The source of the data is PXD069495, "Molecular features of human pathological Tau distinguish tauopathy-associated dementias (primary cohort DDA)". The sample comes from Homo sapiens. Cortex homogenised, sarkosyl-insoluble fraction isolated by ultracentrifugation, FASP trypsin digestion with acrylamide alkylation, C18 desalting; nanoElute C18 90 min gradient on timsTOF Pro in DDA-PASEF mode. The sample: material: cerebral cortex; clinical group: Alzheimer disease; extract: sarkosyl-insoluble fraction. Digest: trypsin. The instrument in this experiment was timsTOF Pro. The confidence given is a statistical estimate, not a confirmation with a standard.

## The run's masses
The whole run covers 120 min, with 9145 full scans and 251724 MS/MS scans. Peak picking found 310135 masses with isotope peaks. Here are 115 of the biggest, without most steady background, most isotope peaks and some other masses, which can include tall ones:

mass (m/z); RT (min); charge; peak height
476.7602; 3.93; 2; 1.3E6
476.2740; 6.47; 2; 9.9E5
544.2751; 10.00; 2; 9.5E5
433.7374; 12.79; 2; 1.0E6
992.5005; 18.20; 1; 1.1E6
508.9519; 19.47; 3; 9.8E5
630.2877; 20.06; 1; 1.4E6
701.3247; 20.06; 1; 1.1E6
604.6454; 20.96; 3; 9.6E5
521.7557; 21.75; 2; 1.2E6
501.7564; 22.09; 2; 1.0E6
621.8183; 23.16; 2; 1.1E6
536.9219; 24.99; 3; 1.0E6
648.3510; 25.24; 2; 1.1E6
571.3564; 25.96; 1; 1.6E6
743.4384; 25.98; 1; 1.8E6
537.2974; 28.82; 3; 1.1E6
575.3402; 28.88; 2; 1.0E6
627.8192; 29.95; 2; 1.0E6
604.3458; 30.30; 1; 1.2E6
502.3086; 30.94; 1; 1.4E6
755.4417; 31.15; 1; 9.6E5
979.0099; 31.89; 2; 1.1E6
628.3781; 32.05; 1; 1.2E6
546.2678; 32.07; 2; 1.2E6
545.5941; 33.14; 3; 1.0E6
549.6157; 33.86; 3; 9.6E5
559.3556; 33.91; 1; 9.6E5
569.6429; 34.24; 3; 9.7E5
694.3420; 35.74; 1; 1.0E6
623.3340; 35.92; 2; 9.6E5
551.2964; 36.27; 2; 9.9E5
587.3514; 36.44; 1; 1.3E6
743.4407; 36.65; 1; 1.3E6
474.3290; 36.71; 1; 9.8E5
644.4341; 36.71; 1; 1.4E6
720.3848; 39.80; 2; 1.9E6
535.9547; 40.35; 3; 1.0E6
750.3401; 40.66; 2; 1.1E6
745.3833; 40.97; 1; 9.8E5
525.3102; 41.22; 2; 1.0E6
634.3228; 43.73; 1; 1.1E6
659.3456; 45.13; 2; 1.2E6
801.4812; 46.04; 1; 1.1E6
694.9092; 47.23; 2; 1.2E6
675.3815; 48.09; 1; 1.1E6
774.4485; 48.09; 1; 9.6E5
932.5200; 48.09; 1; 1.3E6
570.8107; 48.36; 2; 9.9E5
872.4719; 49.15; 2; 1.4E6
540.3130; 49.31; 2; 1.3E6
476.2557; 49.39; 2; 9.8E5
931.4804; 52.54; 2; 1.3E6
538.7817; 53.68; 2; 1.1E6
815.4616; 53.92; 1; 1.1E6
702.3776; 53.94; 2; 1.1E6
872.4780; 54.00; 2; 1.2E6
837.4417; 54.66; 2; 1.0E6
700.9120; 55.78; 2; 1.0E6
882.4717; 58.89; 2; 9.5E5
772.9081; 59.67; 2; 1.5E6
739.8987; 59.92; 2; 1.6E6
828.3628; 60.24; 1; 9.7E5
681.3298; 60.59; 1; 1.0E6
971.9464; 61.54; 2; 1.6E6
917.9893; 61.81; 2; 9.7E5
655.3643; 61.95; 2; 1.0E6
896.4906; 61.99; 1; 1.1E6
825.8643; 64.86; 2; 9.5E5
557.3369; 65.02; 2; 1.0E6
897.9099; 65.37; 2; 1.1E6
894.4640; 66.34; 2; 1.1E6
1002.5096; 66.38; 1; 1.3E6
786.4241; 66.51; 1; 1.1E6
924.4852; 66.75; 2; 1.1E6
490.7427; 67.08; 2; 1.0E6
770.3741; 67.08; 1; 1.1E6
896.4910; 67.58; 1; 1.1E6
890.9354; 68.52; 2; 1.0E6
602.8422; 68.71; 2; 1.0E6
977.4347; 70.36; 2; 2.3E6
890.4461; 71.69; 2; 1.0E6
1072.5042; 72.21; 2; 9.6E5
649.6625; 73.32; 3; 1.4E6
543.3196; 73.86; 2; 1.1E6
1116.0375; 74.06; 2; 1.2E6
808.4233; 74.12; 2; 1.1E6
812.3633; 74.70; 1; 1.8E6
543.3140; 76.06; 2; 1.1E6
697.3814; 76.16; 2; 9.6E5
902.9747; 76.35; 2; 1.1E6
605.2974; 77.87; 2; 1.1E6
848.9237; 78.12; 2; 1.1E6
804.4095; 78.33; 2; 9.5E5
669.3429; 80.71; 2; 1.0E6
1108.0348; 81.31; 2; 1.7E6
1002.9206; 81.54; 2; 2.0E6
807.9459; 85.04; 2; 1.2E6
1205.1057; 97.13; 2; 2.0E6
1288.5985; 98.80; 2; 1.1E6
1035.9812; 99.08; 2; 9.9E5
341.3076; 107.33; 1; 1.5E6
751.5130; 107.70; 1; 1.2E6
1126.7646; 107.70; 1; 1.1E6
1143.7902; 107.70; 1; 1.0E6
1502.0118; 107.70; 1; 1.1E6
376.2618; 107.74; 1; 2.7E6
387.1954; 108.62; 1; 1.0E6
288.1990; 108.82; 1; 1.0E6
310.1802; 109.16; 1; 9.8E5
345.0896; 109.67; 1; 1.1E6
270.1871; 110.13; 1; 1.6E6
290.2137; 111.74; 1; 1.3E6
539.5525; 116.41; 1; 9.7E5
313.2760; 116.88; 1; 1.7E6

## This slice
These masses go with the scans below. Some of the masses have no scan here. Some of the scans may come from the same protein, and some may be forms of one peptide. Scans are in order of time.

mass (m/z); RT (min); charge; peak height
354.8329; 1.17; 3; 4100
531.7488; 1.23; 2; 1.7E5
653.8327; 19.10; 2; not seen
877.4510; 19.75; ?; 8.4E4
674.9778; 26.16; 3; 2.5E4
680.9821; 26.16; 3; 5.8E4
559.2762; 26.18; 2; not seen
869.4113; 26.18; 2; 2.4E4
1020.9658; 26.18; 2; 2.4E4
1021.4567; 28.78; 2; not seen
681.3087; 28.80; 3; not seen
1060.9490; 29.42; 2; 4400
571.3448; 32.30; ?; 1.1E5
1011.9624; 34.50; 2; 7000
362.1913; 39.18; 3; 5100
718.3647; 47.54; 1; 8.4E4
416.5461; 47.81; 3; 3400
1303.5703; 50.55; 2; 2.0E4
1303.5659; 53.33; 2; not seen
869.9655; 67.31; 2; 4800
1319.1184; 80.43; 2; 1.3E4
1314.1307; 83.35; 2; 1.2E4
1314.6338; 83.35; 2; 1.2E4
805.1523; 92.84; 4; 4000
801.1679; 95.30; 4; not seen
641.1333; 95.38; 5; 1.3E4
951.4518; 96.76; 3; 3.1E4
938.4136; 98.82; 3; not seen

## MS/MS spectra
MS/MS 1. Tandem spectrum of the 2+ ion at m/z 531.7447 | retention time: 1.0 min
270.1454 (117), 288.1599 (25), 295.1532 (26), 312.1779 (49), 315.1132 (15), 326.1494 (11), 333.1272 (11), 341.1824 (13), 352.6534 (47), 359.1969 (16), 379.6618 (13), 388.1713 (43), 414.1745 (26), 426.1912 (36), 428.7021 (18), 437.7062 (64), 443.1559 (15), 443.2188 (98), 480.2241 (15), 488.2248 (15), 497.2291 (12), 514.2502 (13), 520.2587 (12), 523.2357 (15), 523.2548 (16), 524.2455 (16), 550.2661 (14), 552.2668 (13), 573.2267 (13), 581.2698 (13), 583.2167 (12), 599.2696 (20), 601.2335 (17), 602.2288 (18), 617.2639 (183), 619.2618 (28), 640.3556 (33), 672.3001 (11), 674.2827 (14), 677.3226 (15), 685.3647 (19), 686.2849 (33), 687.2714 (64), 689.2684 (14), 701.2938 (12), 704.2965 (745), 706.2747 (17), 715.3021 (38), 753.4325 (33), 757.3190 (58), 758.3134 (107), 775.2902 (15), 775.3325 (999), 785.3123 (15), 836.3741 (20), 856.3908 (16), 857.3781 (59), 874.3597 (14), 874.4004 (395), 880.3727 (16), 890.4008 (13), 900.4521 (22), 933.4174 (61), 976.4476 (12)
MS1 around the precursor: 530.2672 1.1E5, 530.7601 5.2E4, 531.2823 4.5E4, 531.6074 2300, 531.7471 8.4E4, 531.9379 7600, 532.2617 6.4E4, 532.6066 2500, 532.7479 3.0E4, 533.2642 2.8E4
Top hit: STVASC[Propionamide]MHR
Assignment confidence: 99%
Identified fragments:
y2 312.1779
y3 443.2188
y4 617.2639
y5 704.2965
y5 2+ 352.6534
y6 775.3325
y6 2+ 388.1713
y7 874.4004
y7 2+ 437.7062
y8 2+ 488.2248
b3 288.1599
b4 359.1969
y2-NH3 295.1532
y3-NH3 426.1912
y5-H2O 686.2849
y5-NH3 687.2714
y6-H2O 757.3190
y6-NH3 758.3134
y6-NH3 2+ 379.6618
y7-H2O 856.3908
y7-NH3 857.3781
y7-H2O 2+ 428.7021
b3-H2O 270.1454
b4-H2O 341.1824
prec-NH3 2+ 523.2357
int C[Propionamide]MH 443.1559

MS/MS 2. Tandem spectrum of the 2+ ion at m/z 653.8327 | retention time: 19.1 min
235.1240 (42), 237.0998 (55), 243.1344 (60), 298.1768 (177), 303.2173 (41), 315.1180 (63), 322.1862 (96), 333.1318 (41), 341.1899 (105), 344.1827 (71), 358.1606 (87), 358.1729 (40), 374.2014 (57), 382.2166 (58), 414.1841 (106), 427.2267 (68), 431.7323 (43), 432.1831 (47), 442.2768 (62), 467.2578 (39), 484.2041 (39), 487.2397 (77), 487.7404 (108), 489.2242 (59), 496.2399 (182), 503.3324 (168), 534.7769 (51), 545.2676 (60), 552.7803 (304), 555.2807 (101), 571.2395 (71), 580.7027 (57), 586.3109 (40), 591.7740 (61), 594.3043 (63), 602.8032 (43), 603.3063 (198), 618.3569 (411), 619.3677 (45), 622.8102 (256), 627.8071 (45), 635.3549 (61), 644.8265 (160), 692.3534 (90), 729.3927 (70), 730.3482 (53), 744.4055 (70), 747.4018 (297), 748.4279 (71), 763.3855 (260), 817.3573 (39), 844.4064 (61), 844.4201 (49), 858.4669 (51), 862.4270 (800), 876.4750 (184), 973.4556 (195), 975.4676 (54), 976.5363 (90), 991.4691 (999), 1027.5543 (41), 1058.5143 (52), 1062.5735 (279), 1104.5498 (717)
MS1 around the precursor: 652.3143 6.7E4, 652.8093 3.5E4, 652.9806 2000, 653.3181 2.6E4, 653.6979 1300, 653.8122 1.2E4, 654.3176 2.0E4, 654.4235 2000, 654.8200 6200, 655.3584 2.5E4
Top hit: TTIEDEDTKVR
Assignment confidence: 99%
Identified fragments:
y4 503.3324
y5 618.3569
y6 747.4018
y6 2+ 374.2014
y7 862.4270
y8 991.4691
y8 2+ 496.2399
y9 1104.5498
y9 2+ 552.7803
y10 2+ 603.3063
y6-H2O 729.3927
y7-H2O 844.4201
y8-H2O 973.4556
y8-H2O 2+ 487.2397
y10-H2O 2+ 594.3043
b3-H2O 298.1768
b4-H2O 427.2267
prec-H2O 2+ 644.8265
int IE 243.1344
int TIE 344.1827
int IED 358.1606

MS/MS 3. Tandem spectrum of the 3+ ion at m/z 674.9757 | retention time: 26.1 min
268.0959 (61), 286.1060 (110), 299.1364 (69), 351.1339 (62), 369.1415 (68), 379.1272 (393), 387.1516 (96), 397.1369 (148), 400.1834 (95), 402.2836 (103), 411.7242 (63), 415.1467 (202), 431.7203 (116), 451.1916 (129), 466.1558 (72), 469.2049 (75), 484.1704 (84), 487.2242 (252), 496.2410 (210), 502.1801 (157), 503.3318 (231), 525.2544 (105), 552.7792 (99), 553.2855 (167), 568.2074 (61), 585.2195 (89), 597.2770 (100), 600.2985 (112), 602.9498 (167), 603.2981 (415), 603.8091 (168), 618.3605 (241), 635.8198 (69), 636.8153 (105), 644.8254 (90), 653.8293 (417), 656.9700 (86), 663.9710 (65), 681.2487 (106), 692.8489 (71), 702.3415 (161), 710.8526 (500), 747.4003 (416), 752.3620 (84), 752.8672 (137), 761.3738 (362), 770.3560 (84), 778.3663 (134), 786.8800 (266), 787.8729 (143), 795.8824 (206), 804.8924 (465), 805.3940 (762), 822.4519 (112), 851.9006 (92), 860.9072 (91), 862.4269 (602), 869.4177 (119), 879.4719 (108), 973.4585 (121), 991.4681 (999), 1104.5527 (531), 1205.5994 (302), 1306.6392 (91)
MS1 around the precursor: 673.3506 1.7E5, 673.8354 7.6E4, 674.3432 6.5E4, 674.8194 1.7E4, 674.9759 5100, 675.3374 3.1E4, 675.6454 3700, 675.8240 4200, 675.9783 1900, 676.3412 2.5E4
Top hit: ES[Dehydrated]SESTNTTIEDEDTKVR
Assignment confidence: 35%
Other candidates: ESS[Dehydrated]ESTNTTIEDEDTKVR (30%); E[Dehydrated]SSESTNTTIEDEDTKVR (20%)
Identified fragments under the best match:
y3 402.2836
y4 503.3318
y5 618.3605
y6 747.4003
y7 862.4269
y7 2+ 431.7203
y8 991.4681
y8 2+ 496.2410
y9 1104.5527
y9 2+ 552.7792
y10 1205.5994
y10 2+ 603.2981
y11 1306.6392
y11 2+ 653.8293
y12 2+ 710.8526
y13 2+ 761.3738
y14 2+ 804.8924
y15 2+ 869.4177
b3 286.1060
b4 415.1467
b5 502.1801
y8-H2O 973.4585
y11-H2O 2+ 644.8254
y12-NH3 2+ 702.3415
y13-H2O 2+ 752.3620
y13-NH3 2+ 752.8672
y14-H2O 2+ 795.8824
y15-NH3 2+ 860.9072
b3-H2O 268.0959
b4-H2O 397.1369
b5-H2O 484.1704
b6-H2O 585.2195
a4 387.1516
y14 2+ iso1 805.3940

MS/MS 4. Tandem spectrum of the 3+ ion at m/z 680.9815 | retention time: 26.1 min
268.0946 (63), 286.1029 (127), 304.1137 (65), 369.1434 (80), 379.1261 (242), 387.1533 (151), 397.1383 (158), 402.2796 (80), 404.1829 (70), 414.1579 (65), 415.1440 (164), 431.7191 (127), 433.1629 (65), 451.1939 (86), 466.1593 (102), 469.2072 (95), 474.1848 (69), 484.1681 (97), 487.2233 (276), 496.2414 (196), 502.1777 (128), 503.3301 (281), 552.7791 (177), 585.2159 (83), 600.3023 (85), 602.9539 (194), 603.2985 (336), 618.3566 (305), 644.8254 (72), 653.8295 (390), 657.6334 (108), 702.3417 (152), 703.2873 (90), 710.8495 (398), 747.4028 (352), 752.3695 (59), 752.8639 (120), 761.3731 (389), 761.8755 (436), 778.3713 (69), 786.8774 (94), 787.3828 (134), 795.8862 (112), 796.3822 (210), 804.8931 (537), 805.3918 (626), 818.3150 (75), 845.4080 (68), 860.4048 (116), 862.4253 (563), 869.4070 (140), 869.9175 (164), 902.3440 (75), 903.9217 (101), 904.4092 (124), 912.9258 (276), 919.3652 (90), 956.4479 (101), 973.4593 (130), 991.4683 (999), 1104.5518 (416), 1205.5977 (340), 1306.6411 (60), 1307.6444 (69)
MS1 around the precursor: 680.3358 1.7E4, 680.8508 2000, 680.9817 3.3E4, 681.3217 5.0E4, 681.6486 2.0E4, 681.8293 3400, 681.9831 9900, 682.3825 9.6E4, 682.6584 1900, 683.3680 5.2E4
Relative to scan 2, the neutral mass is about 734.27 Da heavier. Recurring here: scan 2's y5, y6, y7, y8, y8 2+, y9, y9 2+ and y10 2+.
Top hit: ESSESTNTTIEDEDTKVR
Assignment confidence: 99%
Identified fragments:
y3 402.2796
y4 503.3301
y5 618.3566
y6 747.4028
y7 862.4253
y7 2+ 431.7191
y8 991.4683
y8 2+ 496.2414
y9 1104.5518
y9 2+ 552.7791
y10 1205.5977
y10 2+ 603.2985
y11 1306.6411
y11 2+ 653.8295
y12 2+ 710.8495
y13 2+ 761.3731
y14 2+ 804.8931
y15 2+ 869.4070
y16 2+ 912.9258
y17 2+ 956.4479
b3 304.1137
b4 433.1629
y7-NH3 845.4080
y8-H2O 973.4593
y11-H2O 2+ 644.8254
y12-NH3 2+ 702.3417
y13-H2O 2+ 752.3695
y13-NH3 2+ 752.8639
y14-H2O 2+ 795.8862
y14-NH3 2+ 796.3822
y15-H2O 2+ 860.4048
y16-H2O 2+ 903.9217
y16-NH3 2+ 904.4092
b3-H2O 286.1029
b4-H2O 415.1440
b5-H2O 502.1777
b8-H2O 818.3150
b9-H2O 919.3652
y13 2+ iso1 761.8755
y14 2+ iso1 805.3918
y11 iso1 1307.6444

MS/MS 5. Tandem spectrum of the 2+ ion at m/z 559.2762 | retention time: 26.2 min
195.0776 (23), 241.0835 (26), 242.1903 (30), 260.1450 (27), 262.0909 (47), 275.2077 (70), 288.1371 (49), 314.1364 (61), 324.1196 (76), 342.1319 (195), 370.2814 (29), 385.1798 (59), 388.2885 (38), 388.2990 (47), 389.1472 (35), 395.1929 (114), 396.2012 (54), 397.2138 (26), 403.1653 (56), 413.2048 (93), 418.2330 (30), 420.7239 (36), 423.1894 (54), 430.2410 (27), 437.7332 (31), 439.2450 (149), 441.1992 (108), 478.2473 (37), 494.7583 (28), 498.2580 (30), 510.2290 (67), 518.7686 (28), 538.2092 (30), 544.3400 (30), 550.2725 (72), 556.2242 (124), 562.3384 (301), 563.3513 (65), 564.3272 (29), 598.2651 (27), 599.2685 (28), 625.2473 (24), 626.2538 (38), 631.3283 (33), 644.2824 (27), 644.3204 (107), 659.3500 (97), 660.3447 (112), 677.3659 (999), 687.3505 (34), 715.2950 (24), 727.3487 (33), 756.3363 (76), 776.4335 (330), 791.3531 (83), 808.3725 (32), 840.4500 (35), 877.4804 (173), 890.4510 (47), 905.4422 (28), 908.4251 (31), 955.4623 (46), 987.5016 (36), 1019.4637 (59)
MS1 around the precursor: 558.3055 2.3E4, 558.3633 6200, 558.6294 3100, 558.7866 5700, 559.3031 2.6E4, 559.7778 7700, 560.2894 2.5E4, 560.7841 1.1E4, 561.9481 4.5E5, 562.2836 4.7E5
Top hit: [Gln->pyro-Glu]-QETVDC[Propionamide]LKK
Assignment confidence: 90%
Identified fragments:
y2 275.2077
y3 388.2885
y4 562.3384
y5 677.3659
y6 776.4335
y7 877.4804
y7 2+ 439.2450
b2 241.0835
b3 342.1319
b4 441.1992
b5 556.2242
y3-H2O 370.2814
y5-H2O 659.3500
y5-NH3 660.3447
y7-H2O 2+ 430.2410
y8-H2O 2+ 494.7583
b3-H2O 324.1196
b4-H2O 423.1894
b5-H2O 538.2092
a3 314.1364
a4 413.2048
prec-H2O 2+ 550.2725
int C[Propionamide]L-CO 260.1450
int C[Propionamide]L 288.1371
int VDC[Propionamide] 389.1472
int DC[Propionamide]L 403.1653

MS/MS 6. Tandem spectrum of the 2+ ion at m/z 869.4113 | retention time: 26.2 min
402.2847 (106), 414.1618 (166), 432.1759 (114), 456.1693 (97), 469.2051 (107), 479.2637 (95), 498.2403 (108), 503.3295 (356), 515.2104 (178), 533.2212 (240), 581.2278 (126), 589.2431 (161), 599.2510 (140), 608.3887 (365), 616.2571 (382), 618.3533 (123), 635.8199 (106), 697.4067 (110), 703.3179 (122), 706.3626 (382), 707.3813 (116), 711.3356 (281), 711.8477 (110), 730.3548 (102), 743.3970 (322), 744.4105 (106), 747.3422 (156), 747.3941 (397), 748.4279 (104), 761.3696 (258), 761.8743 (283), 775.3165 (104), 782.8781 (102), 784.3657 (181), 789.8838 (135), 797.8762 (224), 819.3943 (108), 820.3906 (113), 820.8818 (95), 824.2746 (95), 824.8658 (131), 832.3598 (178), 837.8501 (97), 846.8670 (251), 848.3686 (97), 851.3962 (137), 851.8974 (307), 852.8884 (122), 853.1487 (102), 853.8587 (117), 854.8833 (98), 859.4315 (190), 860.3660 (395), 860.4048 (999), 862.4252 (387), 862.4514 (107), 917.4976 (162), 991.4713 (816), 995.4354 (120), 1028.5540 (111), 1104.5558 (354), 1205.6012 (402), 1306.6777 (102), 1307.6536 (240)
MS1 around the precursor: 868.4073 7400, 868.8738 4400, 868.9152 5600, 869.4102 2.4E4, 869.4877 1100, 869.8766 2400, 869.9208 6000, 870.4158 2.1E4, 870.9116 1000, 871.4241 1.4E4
Relative to scan 4, the neutral mass is about 303.11 Da lighter. The peaks in common include scan 4's y4, y5, y6, y7, y8, y9, y10 and y13 2+.
Top hit: ESTNTTIEDEDTKVR
Assignment confidence: 99%
Identified fragments:
y3 402.2847
y4 503.3295
y5 618.3533
y6 747.3941
y7 862.4252
y8 991.4713
y9 1104.5558
y10 1205.6012
y13 2+ 761.3696
b4 432.1759
b5 533.2212
b7 747.3422
b4-H2O 414.1618
b5-H2O 515.2104
b6-H2O 616.2571
prec-H2O 2+ 860.4048
y13 2+ iso1 761.8743

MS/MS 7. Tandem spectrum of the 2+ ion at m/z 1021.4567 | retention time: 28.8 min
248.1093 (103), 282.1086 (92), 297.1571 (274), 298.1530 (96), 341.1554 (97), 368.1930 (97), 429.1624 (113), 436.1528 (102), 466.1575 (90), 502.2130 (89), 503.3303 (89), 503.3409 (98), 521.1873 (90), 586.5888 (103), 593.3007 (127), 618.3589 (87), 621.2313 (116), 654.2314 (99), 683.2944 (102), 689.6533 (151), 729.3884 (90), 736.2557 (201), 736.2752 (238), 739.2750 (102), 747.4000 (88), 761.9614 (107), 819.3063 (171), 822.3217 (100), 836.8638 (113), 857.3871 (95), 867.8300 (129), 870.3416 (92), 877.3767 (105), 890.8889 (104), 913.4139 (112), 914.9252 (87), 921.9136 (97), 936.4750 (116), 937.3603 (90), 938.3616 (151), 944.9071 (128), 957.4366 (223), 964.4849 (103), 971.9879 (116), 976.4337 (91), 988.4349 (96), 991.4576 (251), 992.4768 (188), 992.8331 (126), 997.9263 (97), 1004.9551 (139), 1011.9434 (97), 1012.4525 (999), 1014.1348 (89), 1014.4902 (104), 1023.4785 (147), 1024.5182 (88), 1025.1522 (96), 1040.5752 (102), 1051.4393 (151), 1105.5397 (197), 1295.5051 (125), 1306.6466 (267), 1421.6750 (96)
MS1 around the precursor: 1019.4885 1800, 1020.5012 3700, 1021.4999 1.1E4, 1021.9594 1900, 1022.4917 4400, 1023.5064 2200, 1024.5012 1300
Relative to scan 4, the neutral mass is about 0.98 Da heavier. Shared peaks include that scan's y4, y5, y6, y8 and y11. Moved by the same mass, divided by the ion's charge: that scan's y16 2+ to 913.4139.
Top hit: ESSESTN[Deamidated]TTIEDEDTKVR
Assignment confidence: 80%
Identified fragments:
y4 503.3303
y5 618.3589
y6 747.4000
y8 991.4576
y11 1306.6466
y12 1421.6750
y16 2+ 913.4139
b6 621.2313
b7 736.2557
b9 938.3616
b10 1051.4393
b12 1295.5051
y6-H2O 729.3884
b8-H2O 819.3063
prec-H2O 2+ 1012.4525

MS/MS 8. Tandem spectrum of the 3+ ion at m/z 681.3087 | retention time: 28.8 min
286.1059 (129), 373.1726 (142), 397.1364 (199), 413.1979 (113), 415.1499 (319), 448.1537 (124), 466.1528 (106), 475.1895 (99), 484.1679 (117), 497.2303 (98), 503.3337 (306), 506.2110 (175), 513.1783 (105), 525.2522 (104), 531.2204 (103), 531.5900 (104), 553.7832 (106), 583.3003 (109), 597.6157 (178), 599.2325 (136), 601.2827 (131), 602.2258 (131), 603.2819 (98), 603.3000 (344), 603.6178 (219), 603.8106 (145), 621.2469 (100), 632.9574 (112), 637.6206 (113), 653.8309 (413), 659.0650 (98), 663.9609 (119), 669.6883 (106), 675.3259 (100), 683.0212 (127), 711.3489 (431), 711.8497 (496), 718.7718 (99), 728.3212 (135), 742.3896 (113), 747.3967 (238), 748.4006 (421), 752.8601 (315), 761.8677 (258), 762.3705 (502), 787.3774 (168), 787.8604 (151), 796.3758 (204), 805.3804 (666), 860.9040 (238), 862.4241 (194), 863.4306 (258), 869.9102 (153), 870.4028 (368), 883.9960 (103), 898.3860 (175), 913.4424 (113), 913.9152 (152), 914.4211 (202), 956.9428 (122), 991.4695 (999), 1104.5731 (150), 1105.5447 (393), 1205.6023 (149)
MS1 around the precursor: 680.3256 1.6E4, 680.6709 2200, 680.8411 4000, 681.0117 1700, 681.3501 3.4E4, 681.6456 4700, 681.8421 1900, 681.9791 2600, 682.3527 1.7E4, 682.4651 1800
Relative to scan 4, the neutral mass is about 0.98 Da heavier. The peaks in common include that scan's y4, y6, y7, y8, y9, y10, y10 2+ and y11 2+. Shifted by that mass, divided by the ion's charge: that scan's y12 2+ to 711.3489, y13 2+ to 761.8677, y14 2+ to 805.3804, y15 2+ to 869.9102, y17 2+ to 956.9428.
Top hit: ESSESTN[Deamidated]TTIEDEDTKVR
Assignment confidence: 99%
Identified fragments:
y4 503.3337
y6 747.3967
y7 862.4241
y8 991.4695
y9 1104.5731
y10 1205.6023
y10 2+ 603.3000
y11 2+ 653.8309
y12 2+ 711.3489
y13 2+ 761.8677
y14 2+ 805.3804
y15 2+ 869.9102
y17 2+ 956.9428
b6 621.2469
y13-H2O 2+ 752.8601
y14-H2O 2+ 796.3758
y15-H2O 2+ 860.9040
b3-H2O 286.1059
b4-H2O 415.1499
y12 2+ iso1 711.8497

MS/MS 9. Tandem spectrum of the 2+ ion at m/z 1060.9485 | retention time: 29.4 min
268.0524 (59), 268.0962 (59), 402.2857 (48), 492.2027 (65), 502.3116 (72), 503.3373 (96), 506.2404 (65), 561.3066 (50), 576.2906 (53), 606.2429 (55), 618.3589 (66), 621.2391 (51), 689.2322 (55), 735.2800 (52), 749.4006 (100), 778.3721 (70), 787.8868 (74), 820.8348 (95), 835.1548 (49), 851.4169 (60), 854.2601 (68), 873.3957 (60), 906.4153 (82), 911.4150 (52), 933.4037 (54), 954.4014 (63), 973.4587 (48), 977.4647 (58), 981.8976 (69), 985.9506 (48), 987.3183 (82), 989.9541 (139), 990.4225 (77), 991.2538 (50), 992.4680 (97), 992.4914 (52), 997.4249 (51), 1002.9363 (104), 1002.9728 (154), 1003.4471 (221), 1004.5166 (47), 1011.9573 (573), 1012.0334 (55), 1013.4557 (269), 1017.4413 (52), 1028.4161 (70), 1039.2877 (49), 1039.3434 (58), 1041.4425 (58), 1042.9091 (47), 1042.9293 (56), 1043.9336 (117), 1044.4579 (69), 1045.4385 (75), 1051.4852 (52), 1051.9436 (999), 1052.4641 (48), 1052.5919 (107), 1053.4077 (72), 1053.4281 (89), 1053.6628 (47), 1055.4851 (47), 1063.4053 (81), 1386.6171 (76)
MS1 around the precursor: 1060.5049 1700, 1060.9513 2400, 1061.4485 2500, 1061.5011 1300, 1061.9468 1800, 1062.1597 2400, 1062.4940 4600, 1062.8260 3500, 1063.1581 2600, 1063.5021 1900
Top hit: ESSESTNTT[Phospho]IEDEDTKVR
Assignment confidence: 15%
Other candidates: ESSESTNT[Phospho]TIEDEDTKVR (10%)
Identified fragments under the best match:
y3 402.2857
y4 503.3373
y5 618.3589
y11 1386.6171
b6 621.2391
b7 735.2800
y8-H2O 973.4587
prec-H3PO4 2+ 1011.9573
prec-H2O 2+ 1051.9436

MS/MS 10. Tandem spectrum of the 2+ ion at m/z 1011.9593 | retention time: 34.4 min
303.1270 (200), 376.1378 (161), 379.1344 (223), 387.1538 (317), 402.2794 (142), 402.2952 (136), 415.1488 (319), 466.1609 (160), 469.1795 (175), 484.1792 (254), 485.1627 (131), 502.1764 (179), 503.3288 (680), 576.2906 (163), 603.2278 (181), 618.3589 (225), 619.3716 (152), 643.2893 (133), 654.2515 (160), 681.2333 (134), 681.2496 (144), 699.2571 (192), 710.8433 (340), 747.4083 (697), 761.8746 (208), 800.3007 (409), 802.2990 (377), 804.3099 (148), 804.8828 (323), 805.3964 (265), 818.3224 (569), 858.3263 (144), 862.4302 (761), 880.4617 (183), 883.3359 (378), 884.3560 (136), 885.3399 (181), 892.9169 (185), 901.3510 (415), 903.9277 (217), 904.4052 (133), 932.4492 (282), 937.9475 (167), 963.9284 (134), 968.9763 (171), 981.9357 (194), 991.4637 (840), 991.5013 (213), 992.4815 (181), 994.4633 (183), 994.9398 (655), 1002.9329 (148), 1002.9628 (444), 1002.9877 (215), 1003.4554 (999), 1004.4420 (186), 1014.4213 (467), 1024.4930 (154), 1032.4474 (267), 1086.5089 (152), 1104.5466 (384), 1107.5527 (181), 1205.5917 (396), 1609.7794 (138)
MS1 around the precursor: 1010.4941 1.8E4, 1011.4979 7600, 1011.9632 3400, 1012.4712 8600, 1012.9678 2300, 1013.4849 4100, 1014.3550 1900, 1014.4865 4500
Compared with scan 4, the neutral mass is about 18.02 Da lighter. Recurring here: that scan's y5, y6, y7, y8, y9, y10, y12 2+ and y14 2+. Shifted by that mass: scan 4's b4 to 415.1488.
Top hit: [Glu->pyro-Glu]-ESSESTNTTIEDEDTKVR
Assignment confidence: 55%
Identified fragments:
y3 402.2794
y4 503.3288
y5 618.3589
y6 747.4083
y7 862.4302
y8 991.4637
y9 1104.5466
y10 1205.5917
y12 2+ 710.8433
y14 2+ 804.8828
b4 415.1488
b5 502.1764
b6 603.2278
b8 818.3224
b10 1032.4474
y16-H2O 2+ 903.9277
y16-NH3 2+ 904.4052
b7-H2O 699.2571
b8-H2O 800.3007
b9-H2O 901.3510
b10-H2O 1014.4213
prec-H2O 2+ 1002.9628
prec-NH3 2+ 1003.4554
int STN 303.1270

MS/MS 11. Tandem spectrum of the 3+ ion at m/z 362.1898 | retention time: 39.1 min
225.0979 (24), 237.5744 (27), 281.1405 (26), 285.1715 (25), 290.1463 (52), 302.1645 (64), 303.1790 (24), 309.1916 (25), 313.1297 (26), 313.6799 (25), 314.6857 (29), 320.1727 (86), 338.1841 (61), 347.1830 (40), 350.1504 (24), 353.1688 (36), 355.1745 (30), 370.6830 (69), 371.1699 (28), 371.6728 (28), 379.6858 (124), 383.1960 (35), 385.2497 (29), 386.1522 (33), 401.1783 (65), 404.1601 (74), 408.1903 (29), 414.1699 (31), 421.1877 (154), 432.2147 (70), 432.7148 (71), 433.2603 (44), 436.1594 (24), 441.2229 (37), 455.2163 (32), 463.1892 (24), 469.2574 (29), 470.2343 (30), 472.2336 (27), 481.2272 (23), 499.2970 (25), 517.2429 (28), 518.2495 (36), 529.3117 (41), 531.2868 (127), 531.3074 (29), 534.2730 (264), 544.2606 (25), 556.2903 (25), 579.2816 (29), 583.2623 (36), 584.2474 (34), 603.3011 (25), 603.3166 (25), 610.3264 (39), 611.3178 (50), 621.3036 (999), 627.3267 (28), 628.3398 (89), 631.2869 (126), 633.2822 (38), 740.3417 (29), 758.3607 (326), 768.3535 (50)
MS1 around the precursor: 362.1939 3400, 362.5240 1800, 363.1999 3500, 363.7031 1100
Top hit: VNLHSLMDR
Assignment confidence: 99%
Identified fragments:
y2 290.1463
y3 421.1877
y4 534.2730
y5 621.3036
y6 758.3607
y6 2+ 379.6858
y3-NH3 404.1601
y4-NH3 517.2429
y6-H2O 2+ 370.6830
y6-NH3 2+ 371.1699
b3-H2O 309.1916
int HS 225.0979
int LHS-H2O 320.1727
int LHS 338.1841

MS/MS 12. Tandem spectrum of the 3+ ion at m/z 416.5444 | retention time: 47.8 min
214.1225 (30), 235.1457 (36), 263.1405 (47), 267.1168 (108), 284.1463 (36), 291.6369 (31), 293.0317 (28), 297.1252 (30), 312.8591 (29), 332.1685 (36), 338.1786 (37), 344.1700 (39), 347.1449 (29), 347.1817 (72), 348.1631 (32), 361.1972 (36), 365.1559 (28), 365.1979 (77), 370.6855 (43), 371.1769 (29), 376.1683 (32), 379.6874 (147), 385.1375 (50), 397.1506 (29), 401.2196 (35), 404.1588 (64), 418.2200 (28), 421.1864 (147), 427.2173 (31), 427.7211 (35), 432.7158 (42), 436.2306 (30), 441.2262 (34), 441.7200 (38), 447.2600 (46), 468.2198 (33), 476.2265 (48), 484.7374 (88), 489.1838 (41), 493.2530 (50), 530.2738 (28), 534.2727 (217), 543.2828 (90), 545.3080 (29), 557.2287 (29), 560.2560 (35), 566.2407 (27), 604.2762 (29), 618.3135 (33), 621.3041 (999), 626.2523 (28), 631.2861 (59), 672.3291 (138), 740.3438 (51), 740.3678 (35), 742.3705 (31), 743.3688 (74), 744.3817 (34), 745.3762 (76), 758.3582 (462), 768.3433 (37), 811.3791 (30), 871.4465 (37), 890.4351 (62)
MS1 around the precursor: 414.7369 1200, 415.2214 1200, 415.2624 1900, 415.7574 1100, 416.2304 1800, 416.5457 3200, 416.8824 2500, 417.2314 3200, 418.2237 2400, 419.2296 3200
Against scan 11, the neutral mass is about 163.06 Da heavier. Recurring here: that scan's y3, y4, y5, y6 and y6 2+.
Top hit: YVNLHSLMDR
Assignment confidence: 99%
Identified fragments:
y3 421.1864
y4 534.2727
y5 621.3041
y6 758.3582
y6 2+ 379.6874
y7 871.4465
y7 2+ 436.2306
y8 2+ 493.2530
b2 263.1405
y3-NH3 404.1588
y5-NH3 604.2762
y6-H2O 740.3438
y6-H2O 2+ 370.6855
y6-NH3 2+ 371.1769
y7-H2O 2+ 427.2173
y7-NH3 2+ 427.7211
y8-NH3 2+ 484.7374
a2 235.1457

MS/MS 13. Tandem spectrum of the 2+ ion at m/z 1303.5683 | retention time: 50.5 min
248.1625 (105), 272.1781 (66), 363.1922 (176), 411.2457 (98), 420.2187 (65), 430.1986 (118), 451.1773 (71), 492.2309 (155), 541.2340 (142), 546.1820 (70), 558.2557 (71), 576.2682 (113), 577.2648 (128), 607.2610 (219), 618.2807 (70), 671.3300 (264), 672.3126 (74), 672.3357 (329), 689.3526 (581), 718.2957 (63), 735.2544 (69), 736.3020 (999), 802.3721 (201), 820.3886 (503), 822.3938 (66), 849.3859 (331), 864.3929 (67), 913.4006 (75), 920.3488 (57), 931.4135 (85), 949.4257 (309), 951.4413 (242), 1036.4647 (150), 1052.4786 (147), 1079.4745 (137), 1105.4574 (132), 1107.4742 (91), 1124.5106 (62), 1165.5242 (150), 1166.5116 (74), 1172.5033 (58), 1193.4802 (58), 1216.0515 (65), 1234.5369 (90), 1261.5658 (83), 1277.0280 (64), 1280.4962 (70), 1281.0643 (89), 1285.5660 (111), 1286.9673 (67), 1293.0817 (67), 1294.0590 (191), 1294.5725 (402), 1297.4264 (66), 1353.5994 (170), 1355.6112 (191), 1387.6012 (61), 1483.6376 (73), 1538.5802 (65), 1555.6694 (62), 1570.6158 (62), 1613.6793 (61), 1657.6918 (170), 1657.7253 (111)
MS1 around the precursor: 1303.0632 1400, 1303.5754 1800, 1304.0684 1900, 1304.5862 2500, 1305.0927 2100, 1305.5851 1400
Top hit: SSSSVQLMESSESTN[Deamidated]TTIEDEDTK
Assignment confidence: 45%
Other candidates: SSSSVQLMESSESTNTTIEDEDTK selected as M+1 (15%)
Identified fragments under the best match:
y2 248.1625
y3 363.1922
y4 492.2309
y5 607.2610
y6 736.3020
y7 849.3859
y10 1166.5116
y13 1483.6376
y15 1657.6918
b6 576.2682
b7 689.3526
b8 820.3886
b9 949.4257
b10 1036.4647
b15 1555.6694
y6-H2O 718.2957
b5-H2O 430.1986
b6-H2O 558.2557
b7-H2O 671.3300
b7-NH3 672.3126
b8-H2O 802.3721
b9-H2O 931.4135
b12-H2O 1234.5369
prec-H2O 2+ 1294.5725

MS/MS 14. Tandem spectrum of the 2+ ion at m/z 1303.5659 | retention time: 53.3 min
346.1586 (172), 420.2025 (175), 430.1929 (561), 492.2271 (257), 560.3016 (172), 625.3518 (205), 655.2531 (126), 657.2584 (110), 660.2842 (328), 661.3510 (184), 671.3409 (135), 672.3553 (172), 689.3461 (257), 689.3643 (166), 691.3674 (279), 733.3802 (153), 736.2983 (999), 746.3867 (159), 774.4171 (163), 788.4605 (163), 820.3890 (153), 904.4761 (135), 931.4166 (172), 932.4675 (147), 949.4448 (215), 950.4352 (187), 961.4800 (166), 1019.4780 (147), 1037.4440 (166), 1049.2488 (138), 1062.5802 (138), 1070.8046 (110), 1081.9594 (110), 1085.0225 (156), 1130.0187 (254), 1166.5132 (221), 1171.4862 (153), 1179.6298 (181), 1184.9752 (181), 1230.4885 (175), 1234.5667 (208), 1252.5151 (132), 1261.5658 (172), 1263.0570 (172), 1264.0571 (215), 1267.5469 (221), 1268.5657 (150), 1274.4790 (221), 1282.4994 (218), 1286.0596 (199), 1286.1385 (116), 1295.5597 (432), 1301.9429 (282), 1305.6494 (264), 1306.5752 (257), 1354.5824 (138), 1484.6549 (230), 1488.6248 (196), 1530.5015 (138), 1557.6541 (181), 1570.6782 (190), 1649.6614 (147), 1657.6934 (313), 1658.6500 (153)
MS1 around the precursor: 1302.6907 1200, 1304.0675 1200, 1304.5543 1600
Top hit: SSSSVQLMESSESTN[Deamidated]TTIEDEDTK
Assignment confidence: 85%
Identified fragments:
y4 492.2271
y6 736.2983
y8 950.4352
y10 1166.5132
y11 1267.5469
y12 1354.5824
y14 1570.6782
y15 1657.6934
b7 689.3461
b8 820.3890
b9 949.4448
b12 1252.5151
y3-NH3 346.1586
b5-H2O 430.1929
b7-H2O 671.3409
b9-H2O 931.4166
a7 661.3510

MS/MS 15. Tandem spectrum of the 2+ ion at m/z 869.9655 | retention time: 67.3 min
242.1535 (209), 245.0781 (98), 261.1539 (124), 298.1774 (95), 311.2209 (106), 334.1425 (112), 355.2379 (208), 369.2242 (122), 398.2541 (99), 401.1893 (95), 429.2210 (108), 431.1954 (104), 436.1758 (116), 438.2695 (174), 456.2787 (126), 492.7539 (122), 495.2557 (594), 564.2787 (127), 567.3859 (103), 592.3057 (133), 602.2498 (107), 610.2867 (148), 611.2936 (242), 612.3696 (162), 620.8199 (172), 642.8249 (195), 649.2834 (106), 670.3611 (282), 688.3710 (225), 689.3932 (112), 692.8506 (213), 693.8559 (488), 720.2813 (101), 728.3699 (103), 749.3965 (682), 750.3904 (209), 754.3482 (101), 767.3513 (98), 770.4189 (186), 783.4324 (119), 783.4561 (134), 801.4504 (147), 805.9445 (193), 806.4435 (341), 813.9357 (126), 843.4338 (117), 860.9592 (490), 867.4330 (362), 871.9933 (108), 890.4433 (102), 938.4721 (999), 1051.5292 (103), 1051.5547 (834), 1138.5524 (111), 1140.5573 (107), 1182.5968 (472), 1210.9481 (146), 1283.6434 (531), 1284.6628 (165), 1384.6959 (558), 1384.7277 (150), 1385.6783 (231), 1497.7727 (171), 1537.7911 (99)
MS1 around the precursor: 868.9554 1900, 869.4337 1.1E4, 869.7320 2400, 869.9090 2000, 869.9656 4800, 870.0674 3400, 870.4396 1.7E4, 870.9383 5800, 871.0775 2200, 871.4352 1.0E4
Top hit: GAILTTMLATRN[Deamidated]FSGGK
Assignment confidence: 95%
Identified fragments:
y3 261.1539
y5 495.2557
y6 610.2867
y8 867.4330
y9 938.4721
y10 1051.5547
y11 1182.5968
y12 1283.6434
y13 1384.6959
y13 2+ 692.8506
y14 1497.7727
y14 2+ 749.3965
y15 2+ 805.9445
b3 242.1535
b4 355.2379
b5 456.2787
b7 688.3710
b8 801.4504
b5-H2O 438.2695
b7-H2O 670.3611
b8-H2O 783.4324
prec-H2O 2+ 860.9592
int TTM 334.1425
y15 2+ iso1 806.4435

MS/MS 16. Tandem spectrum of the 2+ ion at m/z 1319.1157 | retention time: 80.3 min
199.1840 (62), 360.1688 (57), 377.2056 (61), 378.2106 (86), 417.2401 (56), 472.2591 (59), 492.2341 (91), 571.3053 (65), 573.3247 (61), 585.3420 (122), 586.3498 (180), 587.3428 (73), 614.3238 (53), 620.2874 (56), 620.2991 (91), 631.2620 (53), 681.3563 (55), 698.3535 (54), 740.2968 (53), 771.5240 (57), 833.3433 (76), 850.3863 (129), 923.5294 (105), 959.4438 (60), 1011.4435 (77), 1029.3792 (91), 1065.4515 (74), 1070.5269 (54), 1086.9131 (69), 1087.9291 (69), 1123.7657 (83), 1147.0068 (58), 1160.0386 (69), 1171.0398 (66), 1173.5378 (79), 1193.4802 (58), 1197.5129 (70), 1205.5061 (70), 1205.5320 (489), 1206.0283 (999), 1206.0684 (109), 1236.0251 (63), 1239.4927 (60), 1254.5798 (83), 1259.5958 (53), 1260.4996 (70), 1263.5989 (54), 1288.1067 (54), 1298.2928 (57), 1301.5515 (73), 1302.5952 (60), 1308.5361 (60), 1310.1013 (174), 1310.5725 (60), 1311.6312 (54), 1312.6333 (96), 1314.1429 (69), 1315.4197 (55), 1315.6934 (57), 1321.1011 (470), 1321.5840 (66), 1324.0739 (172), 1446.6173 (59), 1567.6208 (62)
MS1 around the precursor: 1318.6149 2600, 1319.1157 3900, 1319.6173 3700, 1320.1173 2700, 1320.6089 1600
Top hit: LLPFNPQLFQNN[Deamidated]C[Propionamide]GETEQDTEK
Assignment confidence: 40%
Other candidates: LLPFNPQLFQN[Deamidated]NC[Propionamide]GETEQDTEK (35%); LLPFNPQLFQ[Deamidated]NNC[Propionamide]GETEQDTEK (10%)
Identified fragments under the best match:
y3 377.2056
y4 492.2341
y5 620.2874
y7 850.3863
y13 1567.6208
y20 2+ 1206.0283
b5 585.3420
b8 923.5294
y7-NH3 833.3433
y10-NH3 1193.4802
y20-NH3 2+ 1197.5129
a2 199.1840
prec-H2O 2+ 1310.1013
prec-NH3 2+ 1310.5725
int LPFN 472.2591

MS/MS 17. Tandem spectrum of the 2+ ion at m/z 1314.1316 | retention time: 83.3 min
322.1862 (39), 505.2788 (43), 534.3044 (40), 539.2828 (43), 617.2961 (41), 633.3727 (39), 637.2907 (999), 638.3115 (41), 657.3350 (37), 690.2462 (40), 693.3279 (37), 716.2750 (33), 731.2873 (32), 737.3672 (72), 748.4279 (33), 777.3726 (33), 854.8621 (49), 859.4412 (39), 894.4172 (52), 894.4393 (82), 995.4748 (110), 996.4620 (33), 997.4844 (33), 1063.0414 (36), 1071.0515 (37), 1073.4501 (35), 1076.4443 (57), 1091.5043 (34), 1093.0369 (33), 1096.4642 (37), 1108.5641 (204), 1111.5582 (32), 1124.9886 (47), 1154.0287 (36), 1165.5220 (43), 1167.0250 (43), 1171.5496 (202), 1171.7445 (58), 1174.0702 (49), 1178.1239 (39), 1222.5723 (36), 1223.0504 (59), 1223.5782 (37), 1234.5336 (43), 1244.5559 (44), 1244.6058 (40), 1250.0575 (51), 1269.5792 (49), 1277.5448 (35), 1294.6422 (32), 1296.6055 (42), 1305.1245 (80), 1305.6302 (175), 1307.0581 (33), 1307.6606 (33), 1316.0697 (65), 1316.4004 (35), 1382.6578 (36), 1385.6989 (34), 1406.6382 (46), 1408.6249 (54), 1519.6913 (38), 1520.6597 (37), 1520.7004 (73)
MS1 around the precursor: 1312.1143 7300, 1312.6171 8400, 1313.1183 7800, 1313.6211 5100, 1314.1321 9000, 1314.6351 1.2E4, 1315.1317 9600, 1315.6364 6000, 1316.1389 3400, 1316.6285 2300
Top hit: ALTPQC[Propionamide]GSGEDLYILTGTVPSDYR
Assignment confidence: 90%
Identified fragments:
y5 637.2907
y8 894.4393
y9 995.4748
y10 1108.5641
y21 2+ 1171.5496
b13 1406.6382
b14 1519.6913
prec-H2O 2+ 1305.1245
prec-NH3 2+ 1305.6302

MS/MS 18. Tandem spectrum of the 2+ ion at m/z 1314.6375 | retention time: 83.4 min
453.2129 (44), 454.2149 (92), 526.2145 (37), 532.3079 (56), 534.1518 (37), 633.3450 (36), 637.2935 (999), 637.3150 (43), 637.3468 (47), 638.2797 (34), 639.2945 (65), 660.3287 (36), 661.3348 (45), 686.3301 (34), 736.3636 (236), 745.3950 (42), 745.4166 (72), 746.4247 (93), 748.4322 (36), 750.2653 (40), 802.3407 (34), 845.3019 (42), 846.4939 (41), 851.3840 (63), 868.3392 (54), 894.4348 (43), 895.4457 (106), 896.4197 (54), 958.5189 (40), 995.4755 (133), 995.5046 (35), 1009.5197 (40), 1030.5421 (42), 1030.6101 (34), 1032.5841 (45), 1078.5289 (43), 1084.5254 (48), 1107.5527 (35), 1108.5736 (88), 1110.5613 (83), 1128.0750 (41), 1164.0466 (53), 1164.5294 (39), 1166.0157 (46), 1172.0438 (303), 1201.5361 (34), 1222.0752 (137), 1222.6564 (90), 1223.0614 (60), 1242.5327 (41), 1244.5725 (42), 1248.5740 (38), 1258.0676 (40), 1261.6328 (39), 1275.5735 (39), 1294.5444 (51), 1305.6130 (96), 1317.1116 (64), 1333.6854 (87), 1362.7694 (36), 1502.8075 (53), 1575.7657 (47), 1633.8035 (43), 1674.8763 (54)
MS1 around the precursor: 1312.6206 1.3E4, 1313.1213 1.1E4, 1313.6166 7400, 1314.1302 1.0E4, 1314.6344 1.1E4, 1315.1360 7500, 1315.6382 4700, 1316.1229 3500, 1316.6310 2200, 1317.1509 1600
Against scan 17, this peptide measures about 1.01 Da heavier. The peaks in common include scan 17's y5, y8, y9 and y10. Shifted by that mass, divided by the ion's charge: that scan's y21 2+ to 1172.0438.
Top hit: ALTPQ[Deamidated]C[Propionamide]GSGEDLYILTGTVPSDYR
Assignment confidence: 55%
Other candidates: ALTPQC[Propionamide]GSGEDLYILTGTVPSDYR selected as M+1 (25%)
Identified fragments under the best match:
y3 453.2129
y5 637.2935
y6 736.3636
y8 894.4348
y9 995.4755
y10 1108.5736
y21 2+ 1172.0438
b6 686.3301
b15 1633.8035
prec-H2O 2+ 1305.6130

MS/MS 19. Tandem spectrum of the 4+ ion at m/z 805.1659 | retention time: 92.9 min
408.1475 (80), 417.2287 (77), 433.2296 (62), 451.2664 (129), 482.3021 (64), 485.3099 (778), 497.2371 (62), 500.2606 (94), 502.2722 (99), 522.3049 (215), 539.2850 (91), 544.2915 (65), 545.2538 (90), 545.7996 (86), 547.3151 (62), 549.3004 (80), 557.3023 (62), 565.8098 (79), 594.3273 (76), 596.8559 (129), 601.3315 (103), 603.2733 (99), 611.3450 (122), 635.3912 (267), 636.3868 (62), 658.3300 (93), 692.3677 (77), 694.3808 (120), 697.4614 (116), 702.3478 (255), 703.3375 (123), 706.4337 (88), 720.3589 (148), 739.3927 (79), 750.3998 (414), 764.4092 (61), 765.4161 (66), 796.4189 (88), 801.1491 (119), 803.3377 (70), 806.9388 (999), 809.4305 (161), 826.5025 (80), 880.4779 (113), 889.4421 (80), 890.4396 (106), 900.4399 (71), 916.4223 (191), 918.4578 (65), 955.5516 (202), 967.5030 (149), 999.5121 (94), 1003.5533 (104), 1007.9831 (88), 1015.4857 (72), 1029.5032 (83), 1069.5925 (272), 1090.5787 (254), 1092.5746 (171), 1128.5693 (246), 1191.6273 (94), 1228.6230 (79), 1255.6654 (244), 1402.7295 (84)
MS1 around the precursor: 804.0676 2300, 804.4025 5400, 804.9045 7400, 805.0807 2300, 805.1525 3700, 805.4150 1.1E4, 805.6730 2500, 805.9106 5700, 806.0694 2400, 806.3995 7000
Top hit: NSKPVHTTILNPHIHLM[Oxidation]GDESAC[Propionamide]IAYIR
Assignment confidence: 90%
Identified fragments:
y3 451.2664
y4 522.3049
y5 635.3912
y6 809.4305
y7 880.4779
y8 967.5030
b7 764.4092
b8 2+ 433.2296
b11-H2O 2+ 594.3273

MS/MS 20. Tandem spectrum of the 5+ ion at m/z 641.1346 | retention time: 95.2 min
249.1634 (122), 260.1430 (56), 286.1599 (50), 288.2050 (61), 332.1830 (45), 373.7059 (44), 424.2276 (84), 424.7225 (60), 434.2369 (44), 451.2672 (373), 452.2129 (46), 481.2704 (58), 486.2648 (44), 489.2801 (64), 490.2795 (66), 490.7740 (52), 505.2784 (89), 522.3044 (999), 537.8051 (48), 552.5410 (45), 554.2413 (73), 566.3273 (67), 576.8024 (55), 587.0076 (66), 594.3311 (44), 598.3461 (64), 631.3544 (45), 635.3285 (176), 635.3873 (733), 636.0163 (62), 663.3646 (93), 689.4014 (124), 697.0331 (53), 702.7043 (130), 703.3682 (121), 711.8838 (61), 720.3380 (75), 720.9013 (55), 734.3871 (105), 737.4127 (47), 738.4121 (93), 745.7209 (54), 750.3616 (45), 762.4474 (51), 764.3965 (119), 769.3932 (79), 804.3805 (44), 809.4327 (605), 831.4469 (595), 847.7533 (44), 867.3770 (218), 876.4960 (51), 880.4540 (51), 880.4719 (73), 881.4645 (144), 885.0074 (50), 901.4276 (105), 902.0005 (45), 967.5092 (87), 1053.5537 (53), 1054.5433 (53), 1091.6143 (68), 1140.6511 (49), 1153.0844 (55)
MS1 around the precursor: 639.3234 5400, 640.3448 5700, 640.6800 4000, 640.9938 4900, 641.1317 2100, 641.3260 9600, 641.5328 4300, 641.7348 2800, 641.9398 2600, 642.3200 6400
Relative to scan 19, this peptide measures about 16.00 Da lighter. Recurring here: that scan's b7, y3, y4, y5, y6, y7 and y8.
Top hit: NSKPVHTTILNPHIHLMGDESAC[Propionamide]IAYIR
Assignment confidence: 90%
Identified fragments:
y2 288.2050
y3 451.2672
y4 522.3044
y5 635.3873
y6 809.4327
y7 880.4719
y8 967.5092
b6 663.3646
b6 2+ 332.1830
b7 764.3965
b10 1091.6143
b16 2+ 902.0005
b19 2+ 1053.5537
b19 3+ 702.7043
b20 3+ 745.7209
y3-NH3 434.2369
y4-NH3 505.2784
b7-H2O 2+ 373.7059
b8-H2O 2+ 424.2276
b8-NH3 2+ 424.7225
b10-NH3 2+ 537.8051
b11-H2O 2+ 594.3311
b13-NH3 2+ 711.8838
b21-NH3 2+ 1153.0844
int PHIHL 598.3461
Another precursor seems to contribute: LAMQEFM[Oxidation]ILPVGAANFR [z=3] - y6 635.3285, b6 720.3380, y8 831.4469, b7 867.3770

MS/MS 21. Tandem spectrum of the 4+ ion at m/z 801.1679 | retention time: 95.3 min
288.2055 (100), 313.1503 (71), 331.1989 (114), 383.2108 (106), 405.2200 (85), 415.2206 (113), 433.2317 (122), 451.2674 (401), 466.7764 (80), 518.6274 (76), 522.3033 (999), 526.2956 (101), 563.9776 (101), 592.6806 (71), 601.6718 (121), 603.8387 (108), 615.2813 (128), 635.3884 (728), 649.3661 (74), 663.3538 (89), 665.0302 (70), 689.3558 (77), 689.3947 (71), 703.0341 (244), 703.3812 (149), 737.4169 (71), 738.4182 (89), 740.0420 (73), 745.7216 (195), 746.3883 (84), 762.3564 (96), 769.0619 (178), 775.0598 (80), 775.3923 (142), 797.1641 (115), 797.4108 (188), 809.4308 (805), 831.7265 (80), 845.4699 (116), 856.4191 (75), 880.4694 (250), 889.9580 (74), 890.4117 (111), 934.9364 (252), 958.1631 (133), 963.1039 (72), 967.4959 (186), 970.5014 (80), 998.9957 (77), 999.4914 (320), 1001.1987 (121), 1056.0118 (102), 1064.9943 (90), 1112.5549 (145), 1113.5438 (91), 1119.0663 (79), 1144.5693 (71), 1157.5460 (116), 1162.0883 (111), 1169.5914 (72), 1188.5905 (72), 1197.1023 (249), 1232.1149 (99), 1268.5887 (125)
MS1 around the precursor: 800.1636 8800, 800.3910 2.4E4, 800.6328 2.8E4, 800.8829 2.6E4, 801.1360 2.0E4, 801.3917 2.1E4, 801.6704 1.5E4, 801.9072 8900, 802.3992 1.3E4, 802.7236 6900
Same neutral mass as scan 20, at another charge and at about the same time. Shared peaks include that scan's b20 3+, y2, y3, y4, y5, y6, y7 and y8.
Top hit: NSKPVHTTILNPHIHLMGDESAC[Propionamide]IAYIR
Assignment confidence: 99%
Identified fragments:
y2 288.2055
y3 451.2674
y4 522.3033
y5 635.3884
y6 809.4308
y6 2+ 405.2200
y7 880.4694
y8 967.4959
y11 1268.5887
y17 2+ 998.9957
y18 2+ 1056.0118
y19 2+ 1112.5549
y25 3+ 958.1631
b5 526.2956
b6 663.3538
b8 2+ 433.2317
b15 2+ 845.4699
b15 3+ 563.9776
b16 3+ 601.6718
b20 3+ 745.7216
b22 2+ 1197.1023
b23 3+ 856.4191
b3-NH3 313.1503
b7-H2O 746.3883
b22-NH3 2+ 1188.5905
int PVHTTI 649.3661

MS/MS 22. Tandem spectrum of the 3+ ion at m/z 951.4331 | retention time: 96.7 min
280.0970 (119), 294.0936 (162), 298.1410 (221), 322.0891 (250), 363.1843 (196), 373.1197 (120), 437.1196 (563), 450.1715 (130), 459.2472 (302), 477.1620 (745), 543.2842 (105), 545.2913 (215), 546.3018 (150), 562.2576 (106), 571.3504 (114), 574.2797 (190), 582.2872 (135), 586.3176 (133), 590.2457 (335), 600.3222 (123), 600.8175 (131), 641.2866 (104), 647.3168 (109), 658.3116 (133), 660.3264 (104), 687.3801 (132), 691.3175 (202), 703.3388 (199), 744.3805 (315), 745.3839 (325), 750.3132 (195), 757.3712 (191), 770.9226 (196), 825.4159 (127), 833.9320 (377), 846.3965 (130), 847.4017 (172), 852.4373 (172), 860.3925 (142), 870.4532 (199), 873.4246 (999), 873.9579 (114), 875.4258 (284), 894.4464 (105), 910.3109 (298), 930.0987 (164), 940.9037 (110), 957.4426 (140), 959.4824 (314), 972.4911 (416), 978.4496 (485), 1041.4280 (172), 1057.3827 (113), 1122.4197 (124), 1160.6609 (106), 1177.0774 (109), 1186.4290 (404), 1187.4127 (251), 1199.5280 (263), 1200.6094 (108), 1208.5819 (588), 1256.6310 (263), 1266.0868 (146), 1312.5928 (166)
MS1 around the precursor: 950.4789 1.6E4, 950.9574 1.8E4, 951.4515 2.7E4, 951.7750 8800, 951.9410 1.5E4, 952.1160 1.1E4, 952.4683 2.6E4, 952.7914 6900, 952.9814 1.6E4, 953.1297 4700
Top hit: M[Oxidation]C[Propionamide]DPGM[Oxidation]TAFEPEALGNLVEGLDFHR
Assignment confidence: 99%
Identified fragments:
y3 459.2472
y4 574.2797
y6 744.3805
y7 873.4246
y8 972.4911
y9 2+ 543.2842
y10 2+ 600.3222
y11 1256.6310
y15 2+ 833.9320
y22 2+ 1208.5819
y23 2+ 1266.0868
b2 322.0891
b3 437.1196
b8 910.3109
b9 1057.3827
b10 1186.4290
y15-NH3 2+ 825.4159
b3-CH4SO 373.1197
b10-CH4SO 1122.4197
a2 294.0936
prec-CH4SO 3+ 930.0987
int PEA 298.1410
int PEALGN 582.2872

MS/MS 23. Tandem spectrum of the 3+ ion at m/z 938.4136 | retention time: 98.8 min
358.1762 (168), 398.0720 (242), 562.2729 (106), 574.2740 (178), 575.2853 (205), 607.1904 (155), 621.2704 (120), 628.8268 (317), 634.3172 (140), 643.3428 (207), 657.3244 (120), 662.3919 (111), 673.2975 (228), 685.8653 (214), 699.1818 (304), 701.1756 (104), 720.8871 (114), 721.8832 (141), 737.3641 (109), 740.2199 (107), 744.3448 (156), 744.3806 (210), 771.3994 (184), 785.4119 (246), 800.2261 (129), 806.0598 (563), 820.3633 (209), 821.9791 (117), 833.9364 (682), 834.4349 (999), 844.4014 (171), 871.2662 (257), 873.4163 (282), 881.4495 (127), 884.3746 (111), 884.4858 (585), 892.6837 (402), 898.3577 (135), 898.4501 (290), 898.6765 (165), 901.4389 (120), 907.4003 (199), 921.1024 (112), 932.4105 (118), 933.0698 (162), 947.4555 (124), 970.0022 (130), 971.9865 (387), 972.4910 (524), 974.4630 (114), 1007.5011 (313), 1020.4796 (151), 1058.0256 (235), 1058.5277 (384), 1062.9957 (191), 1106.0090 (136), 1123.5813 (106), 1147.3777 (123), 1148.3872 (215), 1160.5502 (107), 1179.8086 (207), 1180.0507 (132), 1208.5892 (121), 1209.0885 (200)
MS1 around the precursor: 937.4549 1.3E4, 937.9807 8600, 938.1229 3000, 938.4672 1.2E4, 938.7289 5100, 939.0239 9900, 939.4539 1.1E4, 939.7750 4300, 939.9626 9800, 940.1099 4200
Against scan 22, this peptide measures about 39.06 Da lighter. Shared peaks include that scan's y4, y6, y7, y8, y15 2+ and y22 2+. Shifted by that mass: that scan's b3 to 398.0720, b8 to 871.2662, b10 to 1147.3777.
Top hit: MC[Trioxidation]DP[Oxidation]GMTAFEPEALGNLVEGLDFHR
Assignment confidence: 70%
Other candidates: MC[Trioxidation]DPGM[Oxidation]TAFEPEALGNLVEGLDFHR (15%)
Identified fragments under the best match:
y4 574.2740
y6 744.3806
y7 873.4163
y8 972.4910
y11 2+ 628.8268
y13 2+ 720.8871
y14 2+ 785.4119
y15 2+ 833.9364
y16 2+ 898.4501
y17 2+ 971.9865
y18 2+ 1007.5011
y19 2+ 1058.0256
y22 2+ 1208.5892
y22 3+ 806.0598
y23 3+ 844.4014
b3 398.0720
b6 699.1818
b7 800.2261
b8 871.2662
b10 1147.3777
prec-H2O 3+ 932.4105
int P[Oxidation]GMTAF 621.2704
y15 2+ iso1 834.4349
y19 2+ iso1 1058.5277
y22 2+ iso1 1209.0885

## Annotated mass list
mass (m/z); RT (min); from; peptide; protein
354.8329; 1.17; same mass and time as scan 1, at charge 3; STVASC[Propionamide]MHR; CAMK2A
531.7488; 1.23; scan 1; STVASC[Propionamide]MHR; CAMK2A
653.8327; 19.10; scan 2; TTIEDEDTKVR; CAMK2A
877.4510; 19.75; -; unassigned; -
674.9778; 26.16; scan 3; ES[Dehydrated]SESTNTTIEDEDTKVR (site uncertain); CAMK2A
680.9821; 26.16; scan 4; ESSESTNTTIEDEDTKVR; CAMK2A
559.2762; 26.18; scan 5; [Gln->pyro-Glu]-QETVDC[Propionamide]LKK; CAMK2A (or a close relative)
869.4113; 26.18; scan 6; ESTNTTIEDEDTKVR; CAMK2A
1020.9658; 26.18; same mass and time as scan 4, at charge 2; ESSESTNTTIEDEDTKVR; CAMK2A
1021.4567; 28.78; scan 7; ESSESTN[Deamidated]TTIEDEDTKVR (uncertain); CAMK2A, if the peptide is right
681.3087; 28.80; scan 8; ESSESTN[Deamidated]TTIEDEDTKVR; CAMK2A
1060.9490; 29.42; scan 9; ESSESTNTT[Phospho]IEDEDTKVR (only a guess); CAMK2A, if the peptide is right
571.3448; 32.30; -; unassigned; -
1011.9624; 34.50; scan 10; [Glu->pyro-Glu]-ESSESTNTTIEDEDTKVR (uncertain); CAMK2A, if the peptide is right
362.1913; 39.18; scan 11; VNLHSLMDR; ENDOD1
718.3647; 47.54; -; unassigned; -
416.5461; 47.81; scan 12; YVNLHSLMDR; ENDOD1
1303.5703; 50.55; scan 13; SSSSVQLMESSESTN[Deamidated]TTIEDEDTK (only a guess); a variant or close relative of CAMK2A, if the peptide is right
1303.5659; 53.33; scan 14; SSSSVQLMESSESTN[Deamidated]TTIEDEDTK; a variant or close relative of CAMK2A
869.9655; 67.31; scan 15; GAILTTMLATRN[Deamidated]FSGGK; CAMK2A
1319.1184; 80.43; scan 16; LLPFNPQLFQNN[Deamidated]C[Propionamide]GETEQDTEK (site uncertain); ENDOD1
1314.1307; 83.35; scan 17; ALTPQC[Propionamide]GSGEDLYILTGTVPSDYR; ENDOD1
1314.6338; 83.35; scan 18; ALTPQ[Deamidated]C[Propionamide]GSGEDLYILTGTVPSDYR (uncertain); ENDOD1, if the peptide is right
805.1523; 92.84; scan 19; NSKPVHTTILNPHIHLM[Oxidation]GDESAC[Propionamide]IAYIR; CAMK2A
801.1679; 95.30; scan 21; NSKPVHTTILNPHIHLMGDESAC[Propionamide]IAYIR; CAMK2A
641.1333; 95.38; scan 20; NSKPVHTTILNPHIHLMGDESAC[Propionamide]IAYIR; CAMK2A
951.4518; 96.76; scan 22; M[Oxidation]C[Propionamide]DPGM[Oxidation]TAFEPEALGNLVEGLDFHR; CAMK2A
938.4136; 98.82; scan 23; MC[Trioxidation]DP[Oxidation]GMTAFEPEALGNLVEGLDFHR (site uncertain); CAMK2A

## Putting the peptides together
- Scans 1, 2, 3, 4, 5, 6, 8, 14, 15, 19, 20, 21, 22 and 23: 9 peptides of Calcium/calmodulin-dependent protein kinase type II subunit alpha (CAMK2A, Q9UQM7) or of its close relatives. Scans 7, 9, 10 and 13 may belong here too.
- Scans 11, 12, 16 and 17: 4 peptides of Endonuclease domain-containing 1 protein (ENDOD1, O94919). These scans cover residues 175-208 and 257-278 of its 500 residues. Scan 18 may belong here too.